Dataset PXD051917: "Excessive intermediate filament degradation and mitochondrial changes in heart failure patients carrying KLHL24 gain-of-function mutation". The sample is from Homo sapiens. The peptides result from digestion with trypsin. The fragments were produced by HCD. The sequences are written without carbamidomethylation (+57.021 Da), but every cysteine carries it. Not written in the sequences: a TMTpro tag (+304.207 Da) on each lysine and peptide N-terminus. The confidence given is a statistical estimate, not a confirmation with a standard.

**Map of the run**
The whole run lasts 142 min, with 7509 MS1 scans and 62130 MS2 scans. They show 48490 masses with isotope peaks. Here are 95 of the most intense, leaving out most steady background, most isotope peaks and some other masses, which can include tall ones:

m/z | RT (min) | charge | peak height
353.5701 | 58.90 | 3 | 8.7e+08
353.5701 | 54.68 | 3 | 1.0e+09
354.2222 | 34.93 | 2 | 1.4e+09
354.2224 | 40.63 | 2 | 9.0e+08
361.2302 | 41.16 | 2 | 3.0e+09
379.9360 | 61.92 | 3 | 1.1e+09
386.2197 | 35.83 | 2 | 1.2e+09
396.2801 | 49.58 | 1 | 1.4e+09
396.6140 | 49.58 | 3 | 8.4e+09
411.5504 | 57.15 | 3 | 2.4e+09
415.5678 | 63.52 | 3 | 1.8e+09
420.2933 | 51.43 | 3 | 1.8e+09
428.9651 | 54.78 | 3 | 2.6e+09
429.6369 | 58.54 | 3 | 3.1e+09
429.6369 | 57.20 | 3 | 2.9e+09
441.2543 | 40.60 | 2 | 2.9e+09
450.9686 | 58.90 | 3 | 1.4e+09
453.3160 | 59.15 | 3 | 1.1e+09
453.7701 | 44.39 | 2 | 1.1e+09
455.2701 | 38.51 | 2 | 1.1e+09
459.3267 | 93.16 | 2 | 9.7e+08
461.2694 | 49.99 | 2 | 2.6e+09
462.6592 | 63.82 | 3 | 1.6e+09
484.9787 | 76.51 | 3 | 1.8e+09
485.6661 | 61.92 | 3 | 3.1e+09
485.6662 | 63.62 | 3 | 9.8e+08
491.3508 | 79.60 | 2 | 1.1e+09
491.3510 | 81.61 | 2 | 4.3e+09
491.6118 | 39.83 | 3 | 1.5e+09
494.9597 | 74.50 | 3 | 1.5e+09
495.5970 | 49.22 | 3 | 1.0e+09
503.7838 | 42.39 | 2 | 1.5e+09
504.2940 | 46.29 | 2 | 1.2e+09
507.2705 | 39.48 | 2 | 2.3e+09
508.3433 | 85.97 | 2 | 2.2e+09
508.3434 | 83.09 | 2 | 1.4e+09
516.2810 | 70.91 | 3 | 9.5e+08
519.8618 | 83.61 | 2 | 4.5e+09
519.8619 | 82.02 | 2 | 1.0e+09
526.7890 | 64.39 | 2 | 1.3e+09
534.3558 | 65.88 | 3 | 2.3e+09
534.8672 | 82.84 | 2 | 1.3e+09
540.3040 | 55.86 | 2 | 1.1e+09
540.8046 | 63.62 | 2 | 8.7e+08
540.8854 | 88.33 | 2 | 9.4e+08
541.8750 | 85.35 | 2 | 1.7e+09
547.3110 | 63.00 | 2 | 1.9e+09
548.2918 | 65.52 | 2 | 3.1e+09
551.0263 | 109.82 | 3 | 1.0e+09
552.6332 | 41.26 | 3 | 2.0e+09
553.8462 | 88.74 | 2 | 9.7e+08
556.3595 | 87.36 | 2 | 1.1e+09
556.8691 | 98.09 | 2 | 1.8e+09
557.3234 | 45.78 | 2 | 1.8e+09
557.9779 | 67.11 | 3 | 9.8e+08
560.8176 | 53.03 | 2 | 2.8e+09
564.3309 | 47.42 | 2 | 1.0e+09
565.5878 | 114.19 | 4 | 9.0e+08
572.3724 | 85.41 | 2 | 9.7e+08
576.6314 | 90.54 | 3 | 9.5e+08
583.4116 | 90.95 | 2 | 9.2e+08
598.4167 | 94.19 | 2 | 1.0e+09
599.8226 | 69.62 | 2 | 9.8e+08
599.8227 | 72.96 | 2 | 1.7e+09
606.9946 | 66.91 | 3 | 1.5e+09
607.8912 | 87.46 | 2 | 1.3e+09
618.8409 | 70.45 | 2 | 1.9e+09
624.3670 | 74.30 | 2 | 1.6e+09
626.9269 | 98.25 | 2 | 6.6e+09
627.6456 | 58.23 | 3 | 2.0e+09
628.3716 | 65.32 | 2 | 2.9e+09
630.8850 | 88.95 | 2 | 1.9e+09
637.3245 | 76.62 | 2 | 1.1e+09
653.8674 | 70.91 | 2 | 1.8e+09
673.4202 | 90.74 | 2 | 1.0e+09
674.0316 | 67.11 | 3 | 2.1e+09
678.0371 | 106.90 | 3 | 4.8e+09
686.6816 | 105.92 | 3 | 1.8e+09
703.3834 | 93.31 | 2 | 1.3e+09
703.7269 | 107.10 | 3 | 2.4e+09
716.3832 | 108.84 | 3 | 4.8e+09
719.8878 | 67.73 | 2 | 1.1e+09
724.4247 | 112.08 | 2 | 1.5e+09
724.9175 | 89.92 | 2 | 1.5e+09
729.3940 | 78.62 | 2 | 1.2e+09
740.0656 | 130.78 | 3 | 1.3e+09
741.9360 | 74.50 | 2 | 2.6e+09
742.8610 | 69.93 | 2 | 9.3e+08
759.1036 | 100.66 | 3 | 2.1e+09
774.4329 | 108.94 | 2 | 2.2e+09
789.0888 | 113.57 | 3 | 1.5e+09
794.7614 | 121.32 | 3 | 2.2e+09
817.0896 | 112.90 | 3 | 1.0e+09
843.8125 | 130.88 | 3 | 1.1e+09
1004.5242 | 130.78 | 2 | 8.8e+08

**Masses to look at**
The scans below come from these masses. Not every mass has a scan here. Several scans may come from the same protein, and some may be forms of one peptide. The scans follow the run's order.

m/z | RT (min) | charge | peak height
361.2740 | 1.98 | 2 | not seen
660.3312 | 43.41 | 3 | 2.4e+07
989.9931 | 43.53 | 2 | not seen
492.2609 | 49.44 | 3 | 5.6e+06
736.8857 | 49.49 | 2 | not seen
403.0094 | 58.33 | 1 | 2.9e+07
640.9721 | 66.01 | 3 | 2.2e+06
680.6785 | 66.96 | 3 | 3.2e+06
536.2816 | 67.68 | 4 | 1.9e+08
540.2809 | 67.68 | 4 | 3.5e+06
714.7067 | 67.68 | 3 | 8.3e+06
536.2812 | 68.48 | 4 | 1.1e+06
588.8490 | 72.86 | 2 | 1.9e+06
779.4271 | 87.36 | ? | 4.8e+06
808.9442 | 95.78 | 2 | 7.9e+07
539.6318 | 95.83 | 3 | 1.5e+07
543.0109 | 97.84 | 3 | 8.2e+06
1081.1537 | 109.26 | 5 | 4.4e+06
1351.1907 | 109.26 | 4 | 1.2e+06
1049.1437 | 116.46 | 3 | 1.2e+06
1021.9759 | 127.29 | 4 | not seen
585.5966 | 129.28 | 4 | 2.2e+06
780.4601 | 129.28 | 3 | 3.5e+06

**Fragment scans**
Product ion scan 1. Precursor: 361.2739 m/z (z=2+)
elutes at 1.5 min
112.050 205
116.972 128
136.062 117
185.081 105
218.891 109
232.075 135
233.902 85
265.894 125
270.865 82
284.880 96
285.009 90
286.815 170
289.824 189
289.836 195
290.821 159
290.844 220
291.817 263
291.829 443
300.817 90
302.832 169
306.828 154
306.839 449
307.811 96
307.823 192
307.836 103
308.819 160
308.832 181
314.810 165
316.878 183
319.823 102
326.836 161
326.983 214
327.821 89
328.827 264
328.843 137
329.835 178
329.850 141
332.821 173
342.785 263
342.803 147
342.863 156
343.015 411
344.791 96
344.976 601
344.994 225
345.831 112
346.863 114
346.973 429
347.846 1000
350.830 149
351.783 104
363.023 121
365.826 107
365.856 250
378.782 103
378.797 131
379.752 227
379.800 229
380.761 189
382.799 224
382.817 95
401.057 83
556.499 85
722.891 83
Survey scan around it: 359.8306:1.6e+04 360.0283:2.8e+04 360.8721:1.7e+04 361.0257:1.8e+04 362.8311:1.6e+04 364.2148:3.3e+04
Peptide: none found

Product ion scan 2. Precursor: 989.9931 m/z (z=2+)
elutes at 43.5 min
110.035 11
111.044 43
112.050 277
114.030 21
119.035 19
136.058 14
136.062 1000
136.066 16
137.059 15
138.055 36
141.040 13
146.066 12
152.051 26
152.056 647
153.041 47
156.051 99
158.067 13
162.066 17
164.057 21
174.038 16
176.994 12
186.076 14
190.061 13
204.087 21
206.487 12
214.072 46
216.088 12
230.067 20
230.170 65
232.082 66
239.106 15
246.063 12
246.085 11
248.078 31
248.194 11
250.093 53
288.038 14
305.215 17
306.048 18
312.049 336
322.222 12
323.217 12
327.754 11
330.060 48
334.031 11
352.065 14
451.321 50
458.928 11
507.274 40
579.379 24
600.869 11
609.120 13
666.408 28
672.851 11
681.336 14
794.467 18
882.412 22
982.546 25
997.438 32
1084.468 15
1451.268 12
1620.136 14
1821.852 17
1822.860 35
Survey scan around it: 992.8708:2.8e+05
Peptide: SDSSNSDSTQSQK
Chance of being right: 90%
Peaks accounted for: tag ion at 305.215, y1 at 451.321, b2 at 507.274, y2 at 579.379, y3 at 666.408, b4 at 681.336, y4 at 794.467, b6 at 882.412, y6 at 982.546, b7 at 997.438, b8 at 1084.468

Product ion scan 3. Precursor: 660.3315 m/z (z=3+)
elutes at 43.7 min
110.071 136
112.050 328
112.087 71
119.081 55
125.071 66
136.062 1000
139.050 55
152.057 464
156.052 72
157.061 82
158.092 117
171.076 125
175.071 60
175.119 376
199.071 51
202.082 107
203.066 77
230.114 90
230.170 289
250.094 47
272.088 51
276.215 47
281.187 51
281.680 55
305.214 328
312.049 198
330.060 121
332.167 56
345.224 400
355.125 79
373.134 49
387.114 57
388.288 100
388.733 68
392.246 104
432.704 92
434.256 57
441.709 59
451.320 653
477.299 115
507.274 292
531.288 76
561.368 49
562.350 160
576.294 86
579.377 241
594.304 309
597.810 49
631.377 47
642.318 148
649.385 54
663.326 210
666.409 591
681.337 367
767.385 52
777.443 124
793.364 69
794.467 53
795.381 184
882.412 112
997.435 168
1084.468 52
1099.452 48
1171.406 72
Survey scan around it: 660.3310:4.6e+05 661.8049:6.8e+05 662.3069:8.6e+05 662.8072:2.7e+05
The same neutral mass as scan 2, in a different charge state and at about the same time. The peaks in common include that scan's b4, b6, b7, b8, y1, y2, y3 and y4.
Peptide: SDSSNSDSTQSQK
Chance of being right: 99%
Peaks accounted for: y2-NH3++ at 281.680, tag ion at 305.214, y4-H2O++ at 388.733, b1 at 392.246, y1 at 451.320, b2 at 507.274, y2-H2O at 561.368, y2-NH3 at 562.350, b3-H2O at 576.294, y2 at 579.377, b3 at 594.304, y3-NH3 at 649.385, b4-H2O at 663.326, y3 at 666.409, b4 at 681.337, a5 at 767.385, y4-NH3 at 777.443, y4 at 794.467, b5 at 795.381, b6 at 882.412, b7 at 997.435, b8 at 1084.468

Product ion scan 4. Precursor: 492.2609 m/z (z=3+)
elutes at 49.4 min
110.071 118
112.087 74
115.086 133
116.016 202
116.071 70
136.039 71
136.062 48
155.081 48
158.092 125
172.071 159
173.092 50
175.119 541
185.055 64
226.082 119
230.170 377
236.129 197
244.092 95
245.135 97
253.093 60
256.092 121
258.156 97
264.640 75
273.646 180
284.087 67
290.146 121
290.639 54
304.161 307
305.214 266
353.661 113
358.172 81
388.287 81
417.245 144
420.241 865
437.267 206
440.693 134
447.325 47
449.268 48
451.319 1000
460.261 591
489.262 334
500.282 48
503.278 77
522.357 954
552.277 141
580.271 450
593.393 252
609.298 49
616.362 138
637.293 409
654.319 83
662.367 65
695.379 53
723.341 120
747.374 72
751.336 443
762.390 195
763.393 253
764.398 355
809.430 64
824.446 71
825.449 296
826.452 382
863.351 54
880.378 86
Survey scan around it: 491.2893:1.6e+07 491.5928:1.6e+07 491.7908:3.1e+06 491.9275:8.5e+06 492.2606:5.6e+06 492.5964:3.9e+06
Peptide: DCGNEAAK selected as M+2
Chance of being right: 99%
Peaks accounted for: tag ion at 305.214, b1 at 420.241, y1 at 451.319, y2 at 522.357, a2 at 552.277, b2 at 580.271, y3 at 593.393, a3 at 609.298, b3 at 637.293, a4 at 723.341, b4 at 751.336, b5-NH3 at 863.351, b5 at 880.378

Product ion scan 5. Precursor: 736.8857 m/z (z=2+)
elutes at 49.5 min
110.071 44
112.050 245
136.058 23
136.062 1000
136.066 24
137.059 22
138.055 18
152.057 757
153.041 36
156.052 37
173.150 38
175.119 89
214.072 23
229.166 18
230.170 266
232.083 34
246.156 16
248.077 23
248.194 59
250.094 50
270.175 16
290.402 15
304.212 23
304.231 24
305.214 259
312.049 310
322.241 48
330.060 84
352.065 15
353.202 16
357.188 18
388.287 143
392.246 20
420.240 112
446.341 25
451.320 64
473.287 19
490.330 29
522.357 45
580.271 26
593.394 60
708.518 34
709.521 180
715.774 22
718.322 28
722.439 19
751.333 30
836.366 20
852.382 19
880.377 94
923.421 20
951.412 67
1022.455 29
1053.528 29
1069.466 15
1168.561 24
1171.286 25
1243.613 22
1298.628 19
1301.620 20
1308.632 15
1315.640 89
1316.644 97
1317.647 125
Peptide: DCGNEAAK
Chance of being right: 90%
Peaks accounted for: tag ion at 305.214, a1 at 392.246, b1 at 420.240, y1 at 451.320, y2 at 522.357, b2 at 580.271, y3 at 593.394, y4 at 722.439, b4 at 751.333, a5 at 852.382, b5 at 880.377, a6 at 923.421, b6 at 951.412, b7 at 1022.455, y7 at 1053.528

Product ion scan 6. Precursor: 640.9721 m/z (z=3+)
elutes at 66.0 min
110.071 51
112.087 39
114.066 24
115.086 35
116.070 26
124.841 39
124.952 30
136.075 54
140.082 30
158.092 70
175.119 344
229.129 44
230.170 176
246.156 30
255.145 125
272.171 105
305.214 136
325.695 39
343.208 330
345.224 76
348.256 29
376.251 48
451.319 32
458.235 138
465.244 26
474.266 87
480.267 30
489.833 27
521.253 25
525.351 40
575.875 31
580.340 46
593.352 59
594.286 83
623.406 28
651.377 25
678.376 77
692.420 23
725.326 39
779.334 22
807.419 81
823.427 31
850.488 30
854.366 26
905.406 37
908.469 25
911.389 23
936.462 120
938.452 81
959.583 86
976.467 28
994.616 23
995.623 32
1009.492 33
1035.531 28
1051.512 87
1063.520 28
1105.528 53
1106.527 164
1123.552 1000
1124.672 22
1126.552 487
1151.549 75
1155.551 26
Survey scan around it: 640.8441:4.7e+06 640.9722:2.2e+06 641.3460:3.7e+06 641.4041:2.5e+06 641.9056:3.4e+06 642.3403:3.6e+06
Peptide: CEMEGCGTVLAHPR
Chance of being right: 98%
Peaks accounted for: imm(H) at 110.071, imm(R-NH3) at 112.087, y1-NH3 at 158.092, y1 at 175.119, y2-NH3 at 255.145, y2 at 272.171, tag ion at 305.214, b1 at 465.244, y4 at 480.267, y5 at 593.352, b2 at 594.286, y6 at 692.420, b3 at 725.326, y8 at 850.488, b4 at 854.366, b5 at 911.389

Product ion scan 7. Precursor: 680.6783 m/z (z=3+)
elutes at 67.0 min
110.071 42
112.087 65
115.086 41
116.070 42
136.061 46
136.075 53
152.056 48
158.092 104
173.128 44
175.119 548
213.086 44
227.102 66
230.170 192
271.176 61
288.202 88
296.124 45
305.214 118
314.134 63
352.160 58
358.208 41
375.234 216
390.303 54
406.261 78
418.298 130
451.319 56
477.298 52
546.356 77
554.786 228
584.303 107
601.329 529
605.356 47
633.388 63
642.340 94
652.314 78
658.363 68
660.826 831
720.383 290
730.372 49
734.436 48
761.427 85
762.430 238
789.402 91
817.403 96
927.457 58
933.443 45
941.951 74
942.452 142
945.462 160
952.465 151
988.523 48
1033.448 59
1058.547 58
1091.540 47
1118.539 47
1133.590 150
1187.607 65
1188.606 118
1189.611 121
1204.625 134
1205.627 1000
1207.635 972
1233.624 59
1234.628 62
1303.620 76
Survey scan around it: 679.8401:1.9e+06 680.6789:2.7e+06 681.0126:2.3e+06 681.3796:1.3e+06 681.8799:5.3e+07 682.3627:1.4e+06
Peptide: TAQDPDRYMQQNIR
Chance of being right: 99%
Peaks accounted for: imm(R-NH3) at 112.087, imm(Y) at 136.075, y1-NH3 at 158.092, y1 at 175.119, y2-NH3 at 271.176, y2 at 288.202, tag ion at 305.214, b1 at 406.261, b2 at 477.298, y8++ at 554.786, b3 at 605.356, y10-NH3++ at 652.314, y5 at 658.363, y10++ at 660.826, b4 at 720.383, y6 at 789.402, y7 at 952.465, y8-NH3 at 1091.540, b8-H2O at 1233.624, b8-H2O iso1 at 1234.628, y10-NH3 at 1303.620

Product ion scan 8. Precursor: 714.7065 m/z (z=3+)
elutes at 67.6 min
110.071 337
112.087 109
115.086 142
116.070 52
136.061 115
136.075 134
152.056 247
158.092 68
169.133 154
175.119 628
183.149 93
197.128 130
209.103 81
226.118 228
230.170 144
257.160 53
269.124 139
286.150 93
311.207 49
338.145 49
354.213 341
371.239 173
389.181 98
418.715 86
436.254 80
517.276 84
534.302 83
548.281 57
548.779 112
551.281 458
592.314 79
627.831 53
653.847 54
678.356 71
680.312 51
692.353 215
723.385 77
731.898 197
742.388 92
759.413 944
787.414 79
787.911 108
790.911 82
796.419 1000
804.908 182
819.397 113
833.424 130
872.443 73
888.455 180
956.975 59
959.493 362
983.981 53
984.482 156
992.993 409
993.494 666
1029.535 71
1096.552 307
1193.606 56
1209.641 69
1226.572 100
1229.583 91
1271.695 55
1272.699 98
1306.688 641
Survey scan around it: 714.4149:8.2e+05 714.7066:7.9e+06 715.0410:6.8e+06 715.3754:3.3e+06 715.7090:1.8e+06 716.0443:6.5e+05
Peptide: MDERPIHAEPQYPVR
Chance of being right: 99%
Peaks accounted for: imm(H) at 110.071, imm(R-NH3) at 112.087, imm(Y) at 136.075, y1-NH3 at 158.092, PV-CO internal at 169.133, y1 at 175.119, PV internal at 197.128, HA internal at 209.103, PQ internal at 226.118, y2-NH3 at 257.160, ER internal at 286.150, HAE internal at 338.145, y3-NH3 at 354.213, y3 at 371.239, PQY internal at 389.181, b4++ at 418.715, b1 at 436.254, y4-NH3 at 517.276, y4 at 534.302, PIHAE internal at 548.281, y9++ at 548.779, b2 at 551.281, b7++ at 592.314, b8++ at 627.831, y11++ at 653.847, b9++ at 692.353, y12-NH3++ at 723.385, y12++ at 731.898, y6-NH3 at 742.388, y6 at 759.413, y13-H2O++ at 787.414, y13-NH3++ at 787.911, y13++ at 796.419, b11++ at 804.908, b4-NH3 at 819.397, y7 at 888.455, y8 at 959.493, b6-NH3 at 1029.535, y9 at 1096.552, y10 at 1209.641, y11 at 1306.688

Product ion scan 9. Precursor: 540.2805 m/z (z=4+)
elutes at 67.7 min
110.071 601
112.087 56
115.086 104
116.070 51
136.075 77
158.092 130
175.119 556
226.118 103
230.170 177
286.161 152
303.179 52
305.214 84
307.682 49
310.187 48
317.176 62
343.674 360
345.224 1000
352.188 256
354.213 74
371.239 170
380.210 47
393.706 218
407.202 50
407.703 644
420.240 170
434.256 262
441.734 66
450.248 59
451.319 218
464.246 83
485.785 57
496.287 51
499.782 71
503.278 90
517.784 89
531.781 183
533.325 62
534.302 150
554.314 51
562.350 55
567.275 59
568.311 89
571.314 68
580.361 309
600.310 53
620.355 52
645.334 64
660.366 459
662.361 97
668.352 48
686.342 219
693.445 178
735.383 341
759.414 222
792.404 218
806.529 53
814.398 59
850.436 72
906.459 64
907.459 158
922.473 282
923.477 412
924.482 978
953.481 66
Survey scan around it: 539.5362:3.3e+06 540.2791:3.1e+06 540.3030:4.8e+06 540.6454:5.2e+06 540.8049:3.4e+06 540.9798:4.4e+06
Against scan 8, this peptide measures about 16.00 Da heavier. Shared peaks include that scan's y1, y3, y4 and y6. Moved by the same mass, divided by the ion's charge: scan 8's b2 to 567.275, b7++ to 600.310.
Peptide: M[+15.9949]DERPIHAEPQYPVR
Chance of being right: 98%
Peaks accounted for: imm(H) at 110.071, imm(R-NH3) at 112.087, imm(Y) at 136.075, y1-NH3 at 158.092, y1 at 175.119, tag ion at 305.214, y3-NH3 at 354.213, y3 at 371.239, y6++ at 380.210, ERPI internal at 496.287, b2-CH4SO at 503.278, b6++ at 531.781, y4 at 534.302, b2 at 567.275, b7++ at 600.310, y5-NH3 at 645.334, y5 at 662.361, y6 at 759.414
Probably mixed in: DLSDGLR/2 at m/z 540.30, with y3 at 345.224, b2 at 533.325, b3 at 620.355, y6 at 660.366, b4 at 735.383, b5 at 792.404

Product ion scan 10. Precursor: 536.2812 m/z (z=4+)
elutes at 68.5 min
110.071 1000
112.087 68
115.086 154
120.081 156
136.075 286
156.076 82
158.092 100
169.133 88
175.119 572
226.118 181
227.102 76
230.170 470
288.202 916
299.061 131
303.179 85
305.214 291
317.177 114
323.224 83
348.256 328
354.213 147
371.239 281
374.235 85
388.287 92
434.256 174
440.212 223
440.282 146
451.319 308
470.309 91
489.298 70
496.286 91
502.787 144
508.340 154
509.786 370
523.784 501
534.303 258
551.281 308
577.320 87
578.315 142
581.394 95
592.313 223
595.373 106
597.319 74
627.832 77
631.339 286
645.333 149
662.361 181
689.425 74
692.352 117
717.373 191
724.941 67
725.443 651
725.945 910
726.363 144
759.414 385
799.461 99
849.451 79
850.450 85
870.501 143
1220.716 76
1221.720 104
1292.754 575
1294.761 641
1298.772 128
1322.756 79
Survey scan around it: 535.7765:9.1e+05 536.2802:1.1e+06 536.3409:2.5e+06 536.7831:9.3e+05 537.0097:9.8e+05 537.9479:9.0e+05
The same neutral mass as scan 8, at another charge. The peaks in common include that scan's b2, b7++, b8++, b9++, y1, y3, y4 and y6.
Peptide: MDERPIHAEPQYPVR
Chance of being right: 99%
Peaks accounted for: imm(H) at 110.071, imm(R-NH3) at 112.087, imm(Y) at 136.075, y1-NH3 at 158.092, y1 at 175.119, tag ion at 305.214, y3-NH3 at 354.213, y3 at 371.239, ERPI internal at 496.286, b6++ at 523.784, y4 at 534.303, b2 at 551.281, b7++ at 592.313, b8++ at 627.832, y5-NH3 at 645.333, y5 at 662.361, b9++ at 692.352, y6 at 759.414

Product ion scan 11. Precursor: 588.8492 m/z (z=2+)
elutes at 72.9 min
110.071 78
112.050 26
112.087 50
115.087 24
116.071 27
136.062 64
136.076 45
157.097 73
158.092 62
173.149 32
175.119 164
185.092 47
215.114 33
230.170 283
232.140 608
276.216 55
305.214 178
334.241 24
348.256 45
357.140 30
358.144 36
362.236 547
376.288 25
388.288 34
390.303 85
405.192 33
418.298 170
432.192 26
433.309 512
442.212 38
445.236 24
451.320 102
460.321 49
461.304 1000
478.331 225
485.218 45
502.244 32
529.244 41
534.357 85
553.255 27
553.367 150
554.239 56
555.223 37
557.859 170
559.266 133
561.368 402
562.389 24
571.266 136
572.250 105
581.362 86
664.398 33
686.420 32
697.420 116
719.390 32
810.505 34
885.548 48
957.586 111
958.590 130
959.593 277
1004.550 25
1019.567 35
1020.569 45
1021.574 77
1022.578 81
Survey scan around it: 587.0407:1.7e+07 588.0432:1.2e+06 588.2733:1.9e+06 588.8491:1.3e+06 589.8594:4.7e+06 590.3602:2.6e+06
Peptide: ADEVVLAR
Chance of being right: 65%
Close rivals: none of these (35%)
Peaks accounted for: imm(R-NH3) at 112.087, y1-NH3 at 158.092, y1 at 175.119, tag ion at 305.214, a1 at 348.256, y6 at 686.420, b4 at 719.390

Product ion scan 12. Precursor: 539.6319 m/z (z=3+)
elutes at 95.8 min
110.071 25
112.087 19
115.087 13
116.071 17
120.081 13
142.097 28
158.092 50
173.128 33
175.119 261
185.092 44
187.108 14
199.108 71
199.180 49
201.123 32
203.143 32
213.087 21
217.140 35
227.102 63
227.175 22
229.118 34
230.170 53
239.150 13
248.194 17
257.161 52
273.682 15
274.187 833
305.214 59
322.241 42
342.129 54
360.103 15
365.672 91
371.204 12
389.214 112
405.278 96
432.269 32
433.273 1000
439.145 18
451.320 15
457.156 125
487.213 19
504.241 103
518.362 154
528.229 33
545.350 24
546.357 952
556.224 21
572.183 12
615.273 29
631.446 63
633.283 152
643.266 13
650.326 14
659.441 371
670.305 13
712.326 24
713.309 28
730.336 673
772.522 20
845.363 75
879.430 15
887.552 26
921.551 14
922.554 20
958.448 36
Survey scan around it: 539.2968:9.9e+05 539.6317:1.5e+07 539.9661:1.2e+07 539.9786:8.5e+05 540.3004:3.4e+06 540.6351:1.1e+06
Peptide: QLLIDPEDDVR
Chance of being right: 99%
Peaks accounted for: imm(R-NH3) at 112.087, y1-NH3 at 158.092, y1 at 175.119, DP-CO internal at 185.092, PE-CO internal at 199.108, LL-CO internal at 199.180, ID-CO internal at 201.123, DP internal at 213.087, PE internal at 227.102, LL internal at 227.175, ID internal at 229.118, y2-NH3 at 257.161, y2 at 274.187, tag ion at 305.214, DPE internal at 342.129, EDD internal at 360.103, y6++ at 365.672, y3-H2O at 371.204, y3 at 389.214, a1 at 405.278, b1 at 433.273, DPED internal at 457.156, y4-NH3 at 487.213, y4 at 504.241, a2 at 518.362, b2 at 546.357, PEDDV internal at 556.224, y5-H2O at 615.273, a3 at 631.446, y5 at 633.283, b3 at 659.441, y6-H2O at 712.326, y6-NH3 at 713.309, y6 at 730.336, b4 at 772.522, y7 at 845.363, b5 at 887.552, y8 at 958.448

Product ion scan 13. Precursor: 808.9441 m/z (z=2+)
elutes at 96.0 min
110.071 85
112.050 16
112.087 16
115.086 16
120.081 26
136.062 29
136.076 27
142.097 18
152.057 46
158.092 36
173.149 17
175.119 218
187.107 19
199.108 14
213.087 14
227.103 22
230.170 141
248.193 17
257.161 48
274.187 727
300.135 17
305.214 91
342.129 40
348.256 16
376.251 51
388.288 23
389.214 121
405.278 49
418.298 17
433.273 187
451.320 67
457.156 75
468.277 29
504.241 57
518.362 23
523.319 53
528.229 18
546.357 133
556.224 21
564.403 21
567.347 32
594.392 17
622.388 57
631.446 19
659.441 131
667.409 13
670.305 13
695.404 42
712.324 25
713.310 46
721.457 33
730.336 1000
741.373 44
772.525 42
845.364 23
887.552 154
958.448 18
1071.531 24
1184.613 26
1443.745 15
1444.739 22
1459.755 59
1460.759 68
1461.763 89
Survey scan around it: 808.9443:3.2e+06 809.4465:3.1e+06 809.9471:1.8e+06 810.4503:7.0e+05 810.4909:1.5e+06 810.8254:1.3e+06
The same neutral mass as scan 12, at another charge and at about the same time. Shared peaks include scan 12's b5, y1, y2, y3, y4, y6, y7 and y8.
Peptide: QLLIDPEDDVR
Chance of being right: 99%
Peaks accounted for: imm(R-NH3) at 112.087, y1-NH3 at 158.092, y1 at 175.119, PE-CO internal at 199.108, DP internal at 213.087, PE internal at 227.103, y2-NH3 at 257.161, y2 at 274.187, tag ion at 305.214, DPE internal at 342.129, y3 at 389.214, a1 at 405.278, b1 at 433.273, DPED internal at 457.156, y4 at 504.241, a2 at 518.362, b2 at 546.357, PEDDV internal at 556.224, a3 at 631.446, b3 at 659.441, y6-H2O at 712.324, y6-NH3 at 713.310, y6 at 730.336, b4 at 772.525, y7 at 845.364, b5 at 887.552, y8 at 958.448, y9 at 1071.531, y10 at 1184.613

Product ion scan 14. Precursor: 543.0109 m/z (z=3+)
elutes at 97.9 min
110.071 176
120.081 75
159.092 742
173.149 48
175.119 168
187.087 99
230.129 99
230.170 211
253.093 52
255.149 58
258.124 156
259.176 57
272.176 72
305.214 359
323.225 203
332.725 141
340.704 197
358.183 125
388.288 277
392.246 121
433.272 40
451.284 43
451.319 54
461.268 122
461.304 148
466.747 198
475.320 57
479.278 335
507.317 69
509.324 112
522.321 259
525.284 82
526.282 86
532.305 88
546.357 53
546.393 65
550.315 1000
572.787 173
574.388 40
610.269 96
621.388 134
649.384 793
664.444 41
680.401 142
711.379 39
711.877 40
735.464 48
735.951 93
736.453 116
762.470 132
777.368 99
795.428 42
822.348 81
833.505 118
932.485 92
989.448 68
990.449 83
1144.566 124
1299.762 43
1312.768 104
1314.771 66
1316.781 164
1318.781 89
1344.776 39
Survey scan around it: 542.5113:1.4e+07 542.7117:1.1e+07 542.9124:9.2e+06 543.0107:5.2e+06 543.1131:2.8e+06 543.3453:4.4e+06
Peptide: IFGLDIKGR
Chance of being right: 85%
Close rivals: none of these (15%)
Peaks accounted for: imm(F) at 120.081, y1 at 175.119, tag ion at 305.214, y3++ at 332.725, y3 at 664.444, b4 at 735.464

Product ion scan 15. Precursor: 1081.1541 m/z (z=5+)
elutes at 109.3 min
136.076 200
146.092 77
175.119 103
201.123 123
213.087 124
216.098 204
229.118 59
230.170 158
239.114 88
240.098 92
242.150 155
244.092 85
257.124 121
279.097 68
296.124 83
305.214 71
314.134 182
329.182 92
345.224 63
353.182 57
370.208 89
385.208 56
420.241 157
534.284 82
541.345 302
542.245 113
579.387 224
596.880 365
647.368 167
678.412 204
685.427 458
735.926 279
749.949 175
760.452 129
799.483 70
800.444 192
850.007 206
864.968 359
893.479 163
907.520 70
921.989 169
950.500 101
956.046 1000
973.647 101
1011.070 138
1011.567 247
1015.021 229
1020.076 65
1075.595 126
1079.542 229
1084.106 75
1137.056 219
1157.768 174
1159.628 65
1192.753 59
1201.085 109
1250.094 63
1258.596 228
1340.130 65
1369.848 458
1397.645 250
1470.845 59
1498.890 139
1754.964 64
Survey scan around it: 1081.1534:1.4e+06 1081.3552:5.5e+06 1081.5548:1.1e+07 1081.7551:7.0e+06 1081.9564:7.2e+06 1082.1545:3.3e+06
Peptide: DNILKYDEEGGGEEDQDYDLSQLQQPDTVEPDAIKPVGIR
Chance of being right: 99%
Peaks accounted for: imm(Y) at 136.076, y1 at 175.119, LS internal at 201.123, PD internal at 213.087, SQ internal at 216.098, DL internal at 229.118, QL internal at 242.150, DQ internal at 244.092, QQ internal at 257.124, YD internal at 279.097, PDT-H2O internal at 296.124, tag ion at 305.214, PDT internal at 314.134, LSQ internal at 329.182, y3 at 345.224, QLQ internal at 370.208, b1 at 420.241, b2 at 534.284, y5 at 541.345, PDTVE internal at 542.245, y8++ at 579.387, b5++ at 596.880, b3 at 647.368, b6++ at 678.412, y10++ at 685.427, b7++ at 735.926, y11++ at 749.949, b4 at 760.452, y12++ at 799.483, b8++ at 800.444, y13++ at 850.007, b9++ at 864.968, b10++ at 893.479, y14++ at 907.520, b11++ at 921.989, b12++ at 950.500, y15++ at 956.046, y6 at 973.647, y16-H2O++ at 1011.070, y16-NH3++ at 1011.567, b13++ at 1015.021, y16++ at 1020.076, y17-NH3++ at 1075.595, b14++ at 1079.542, y17++ at 1084.106, b15++ at 1137.056, y8 at 1157.768, b5 at 1192.753, b16++ at 1201.085, b17-NH3++ at 1250.094, b17++ at 1258.596, b18++ at 1340.130, y10 at 1369.848, b19++ at 1397.645, b7 at 1470.845, y11 at 1498.890

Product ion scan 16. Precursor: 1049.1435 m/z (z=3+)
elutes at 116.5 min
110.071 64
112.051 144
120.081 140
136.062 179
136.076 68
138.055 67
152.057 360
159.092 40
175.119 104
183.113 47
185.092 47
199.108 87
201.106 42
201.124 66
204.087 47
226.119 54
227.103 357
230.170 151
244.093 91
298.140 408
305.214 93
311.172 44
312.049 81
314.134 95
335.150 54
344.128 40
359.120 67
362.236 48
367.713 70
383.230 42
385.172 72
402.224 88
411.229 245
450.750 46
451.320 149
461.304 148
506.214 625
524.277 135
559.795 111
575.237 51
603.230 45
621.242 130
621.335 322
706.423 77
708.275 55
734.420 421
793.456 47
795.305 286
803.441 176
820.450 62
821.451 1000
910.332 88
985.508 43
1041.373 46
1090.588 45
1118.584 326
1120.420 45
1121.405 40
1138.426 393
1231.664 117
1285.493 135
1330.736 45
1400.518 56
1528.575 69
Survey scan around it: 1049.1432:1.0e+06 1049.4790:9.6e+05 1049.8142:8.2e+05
Peptide: GVCISPEAIVTADGADFPMDSSN[+0.9840]GNCR
Chance of being right: 99%
Peaks accounted for: imm(F) at 120.081, y1 at 175.119, IS-H2O internal at 183.113, SP internal at 185.092, PE-CO internal at 199.108, IS internal at 201.124, PE internal at 227.103, ADG internal at 244.093, PEA internal at 298.140, tag ion at 305.214, SPE internal at 314.134, y2 at 335.150, PMD internal at 344.128, DGAD internal at 359.120, b1 at 362.236, SPEA internal at 385.172, b2 at 461.304, y4 at 506.214, y5 at 621.242, b3 at 621.335, a4 at 706.423, y6 at 708.275, b4 at 734.420, a5 at 793.456, y7 at 795.305, b5-H2O at 803.441, b5 at 821.451, y8 at 910.332, y9 at 1041.373, a8 at 1090.588, b8 at 1118.584, y10-H2O at 1120.420, y10-NH3 at 1121.405, y10 at 1138.426, b9 at 1231.664, y11 at 1285.493, b10 at 1330.736, y12 at 1400.518, y14 at 1528.575

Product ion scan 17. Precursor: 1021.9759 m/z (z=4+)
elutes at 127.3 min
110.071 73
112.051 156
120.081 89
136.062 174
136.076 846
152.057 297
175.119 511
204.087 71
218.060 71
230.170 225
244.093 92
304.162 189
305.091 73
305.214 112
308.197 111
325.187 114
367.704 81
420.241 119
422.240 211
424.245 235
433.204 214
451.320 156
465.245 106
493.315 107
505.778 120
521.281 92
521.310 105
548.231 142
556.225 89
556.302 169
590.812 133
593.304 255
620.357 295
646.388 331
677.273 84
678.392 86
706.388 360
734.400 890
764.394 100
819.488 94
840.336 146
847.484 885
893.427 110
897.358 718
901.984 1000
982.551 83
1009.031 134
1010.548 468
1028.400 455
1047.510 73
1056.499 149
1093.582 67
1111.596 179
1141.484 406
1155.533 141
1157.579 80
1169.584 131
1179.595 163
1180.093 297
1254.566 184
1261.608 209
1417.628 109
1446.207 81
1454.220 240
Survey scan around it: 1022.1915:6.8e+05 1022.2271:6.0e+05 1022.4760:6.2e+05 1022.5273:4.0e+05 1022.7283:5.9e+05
Peptide: DTVNLYTSSGCLCPPLNVNEEYIIMGYEDEER
Chance of being right: 99%
Peaks accounted for: imm(Y) at 136.076, y1 at 175.119, GC internal at 218.060, NE internal at 244.093, y2 at 304.162, SGC internal at 305.091, tag ion at 305.214, PPL internal at 308.197, PLN internal at 325.187, b1 at 420.241, PPLN internal at 422.240, y3 at 433.204, YIIM internal at 521.281, PPLNV internal at 521.310, y4 at 548.231, b3 at 620.357, y5 at 677.273, b4 at 734.400, a5 at 819.488, y6 at 840.336, b5 at 847.484, y7 at 897.358, a6 at 982.551, b6 at 1010.548, y8 at 1028.400, b7-H2O at 1093.582, b7 at 1111.596, y9 at 1141.484, y19++ at 1155.533, y10 at 1254.566, y11 at 1417.628

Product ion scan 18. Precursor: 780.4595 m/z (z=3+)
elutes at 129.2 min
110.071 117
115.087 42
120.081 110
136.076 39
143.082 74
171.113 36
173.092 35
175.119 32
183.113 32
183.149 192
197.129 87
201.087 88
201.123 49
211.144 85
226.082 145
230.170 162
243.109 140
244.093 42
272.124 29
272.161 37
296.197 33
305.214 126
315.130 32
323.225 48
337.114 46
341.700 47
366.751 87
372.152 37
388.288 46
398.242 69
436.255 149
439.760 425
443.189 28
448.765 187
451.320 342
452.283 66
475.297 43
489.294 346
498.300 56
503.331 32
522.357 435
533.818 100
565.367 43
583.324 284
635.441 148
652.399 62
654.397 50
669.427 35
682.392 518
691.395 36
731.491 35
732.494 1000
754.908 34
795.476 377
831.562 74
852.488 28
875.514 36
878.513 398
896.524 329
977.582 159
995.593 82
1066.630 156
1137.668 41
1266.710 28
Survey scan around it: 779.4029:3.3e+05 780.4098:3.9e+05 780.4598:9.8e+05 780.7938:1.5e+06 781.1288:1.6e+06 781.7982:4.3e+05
Peptide: MFVLTVAAENQVPLAK
Chance of being right: 99%
Peaks accounted for: AA-CO internal at 115.087, imm(F) at 120.081, AA internal at 143.082, VA internal at 171.113, AE-CO internal at 173.092, TV-H2O internal at 183.113, PL-CO internal at 183.149, VP internal at 197.129, AE internal at 201.087, TV internal at 201.123, PL internal at 211.144, EN-H2O internal at 226.082, NQ internal at 243.109, EN internal at 244.093, AAE internal at 272.124, TVA internal at 272.161, tag ion at 305.214, AEN internal at 315.130, y4++ at 366.751, ENQ internal at 372.152, b1 at 436.255, AENQ internal at 443.189, y1 at 451.320, y2 at 522.357, b2 at 583.324, y3 at 635.441, a3 at 654.397, b3 at 682.392, y4 at 732.494, b4 at 795.476, y5 at 831.562, b5-H2O at 878.513, b5 at 896.524, b6-H2O at 977.582, b6 at 995.593, b7 at 1066.630, b8 at 1137.668, b9 at 1266.710

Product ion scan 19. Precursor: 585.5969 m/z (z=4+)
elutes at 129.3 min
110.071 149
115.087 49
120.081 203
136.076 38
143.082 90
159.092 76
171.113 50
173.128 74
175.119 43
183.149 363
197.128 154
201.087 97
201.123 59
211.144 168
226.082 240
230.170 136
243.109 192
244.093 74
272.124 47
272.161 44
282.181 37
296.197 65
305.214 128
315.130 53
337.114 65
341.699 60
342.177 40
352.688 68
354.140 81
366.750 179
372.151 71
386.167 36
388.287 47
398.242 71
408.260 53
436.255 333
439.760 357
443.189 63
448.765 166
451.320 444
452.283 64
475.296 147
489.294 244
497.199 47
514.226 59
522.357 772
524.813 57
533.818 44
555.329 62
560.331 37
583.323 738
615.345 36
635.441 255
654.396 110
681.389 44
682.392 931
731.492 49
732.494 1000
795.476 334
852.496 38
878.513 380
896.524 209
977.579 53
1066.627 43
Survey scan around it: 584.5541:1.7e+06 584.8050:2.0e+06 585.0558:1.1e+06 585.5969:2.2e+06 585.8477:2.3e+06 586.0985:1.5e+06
Same neutral mass as scan 18, at another charge and at about the same time. The peaks in common include that scan's b4, b5, b7, y1, y2, y3, y4 and y4++.
Peptide: MFVLTVAAENQVPLAK
Chance of being right: 99%
Peaks accounted for: AA-CO internal at 115.087, imm(F) at 120.081, AA internal at 143.082, VA internal at 171.113, TV-CO internal at 173.128, PL-CO internal at 183.149, VP internal at 197.128, AE internal at 201.087, TV internal at 201.123, PL internal at 211.144, EN-H2O internal at 226.082, NQ internal at 243.109, EN internal at 244.093, AAE internal at 272.124, TVA internal at 272.161, PLA internal at 282.181, tag ion at 305.214, AEN internal at 315.130, NQV internal at 342.177, ENQ-H2O internal at 354.140, y4++ at 366.750, ENQ internal at 372.151, AAEN internal at 386.167, a1 at 408.260, b1 at 436.255, AENQ internal at 443.189, y1 at 451.320, y2 at 522.357, a2 at 555.329, b2 at 583.323, y3 at 635.441, a3 at 654.396, b3 at 682.392, y4 at 732.494, b4 at 795.476, b5-H2O at 878.513, b5 at 896.524, b6-H2O at 977.579, b7 at 1066.627

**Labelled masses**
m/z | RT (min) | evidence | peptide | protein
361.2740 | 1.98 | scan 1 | unknown | -
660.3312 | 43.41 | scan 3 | SDSSNSDSTQSQK | FRZB
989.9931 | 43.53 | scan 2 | SDSSNSDSTQSQK | FRZB
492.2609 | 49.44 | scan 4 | DCGNEAAK selected as M+2 | MTARC2
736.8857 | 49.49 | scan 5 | DCGNEAAK | MTARC2
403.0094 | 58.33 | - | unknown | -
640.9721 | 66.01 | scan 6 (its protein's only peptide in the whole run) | CEMEGCGTVLAHPR | ZFP91 (rests on one peptide)
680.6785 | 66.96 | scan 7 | TAQDPDRYMQQNIR | CDH2
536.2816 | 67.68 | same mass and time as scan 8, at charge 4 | MDERPIHAEPQYPVR | CDH2
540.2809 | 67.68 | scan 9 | M[+15.9949]DERPIHAEPQYPVR | CDH2
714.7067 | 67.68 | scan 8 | MDERPIHAEPQYPVR | CDH2
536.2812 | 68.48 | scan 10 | MDERPIHAEPQYPVR | CDH2
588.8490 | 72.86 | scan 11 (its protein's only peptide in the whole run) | ADEVVLAR (uncertain) | TMEM53, if the peptide is right (rests on one peptide)
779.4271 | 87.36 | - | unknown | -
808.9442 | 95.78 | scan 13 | QLLIDPEDDVR | CDH2 (or a close relative)
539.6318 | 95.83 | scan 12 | QLLIDPEDDVR | CDH2 (or a close relative)
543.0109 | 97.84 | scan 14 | IFGLDIKGR | MTARC2
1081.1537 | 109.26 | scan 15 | DNILKYDEEGGGEEDQDYDLSQLQQPDTVEPDAIKPVGIR | CDH2
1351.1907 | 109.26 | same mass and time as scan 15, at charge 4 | DNILKYDEEGGGEEDQDYDLSQLQQPDTVEPDAIKPVGIR | CDH2
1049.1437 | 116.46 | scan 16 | GVCISPEAIVTADGADFPMDSSN[+0.9840]GNCR | FRZB
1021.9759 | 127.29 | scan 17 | DTVNLYTSSGCLCPPLNVNEEYIIMGYEDEER | FRZB
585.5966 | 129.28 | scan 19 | MFVLTVAAENQVPLAK | CDH2
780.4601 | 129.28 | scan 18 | MFVLTVAAENQVPLAK | CDH2

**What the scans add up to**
- Scans 2, 3, 16 and 17: 3 peptides of Secreted frizzled-related protein 3 (FRZB, Q92765). These scans cover residues 145-171, 233-264 and 301-313 of its 325 residues.
- Scans 4, 5 and 14: 2 peptides of Mitochondrial amidoxime reducing component 2 (MTARC2, Q969Z3). These scans cover residues 150-166 of its 335 residues.
- Scans 7, 8, 9, 10, 12, 13, 15, 18 and 19: 5 peptides of Cadherin-2 (CDH2, P19022). These scans cover residues 457-472, 520-533, 757-807 and 809-823 of its 906 residues. 1 of the peptides could also come from a close relative.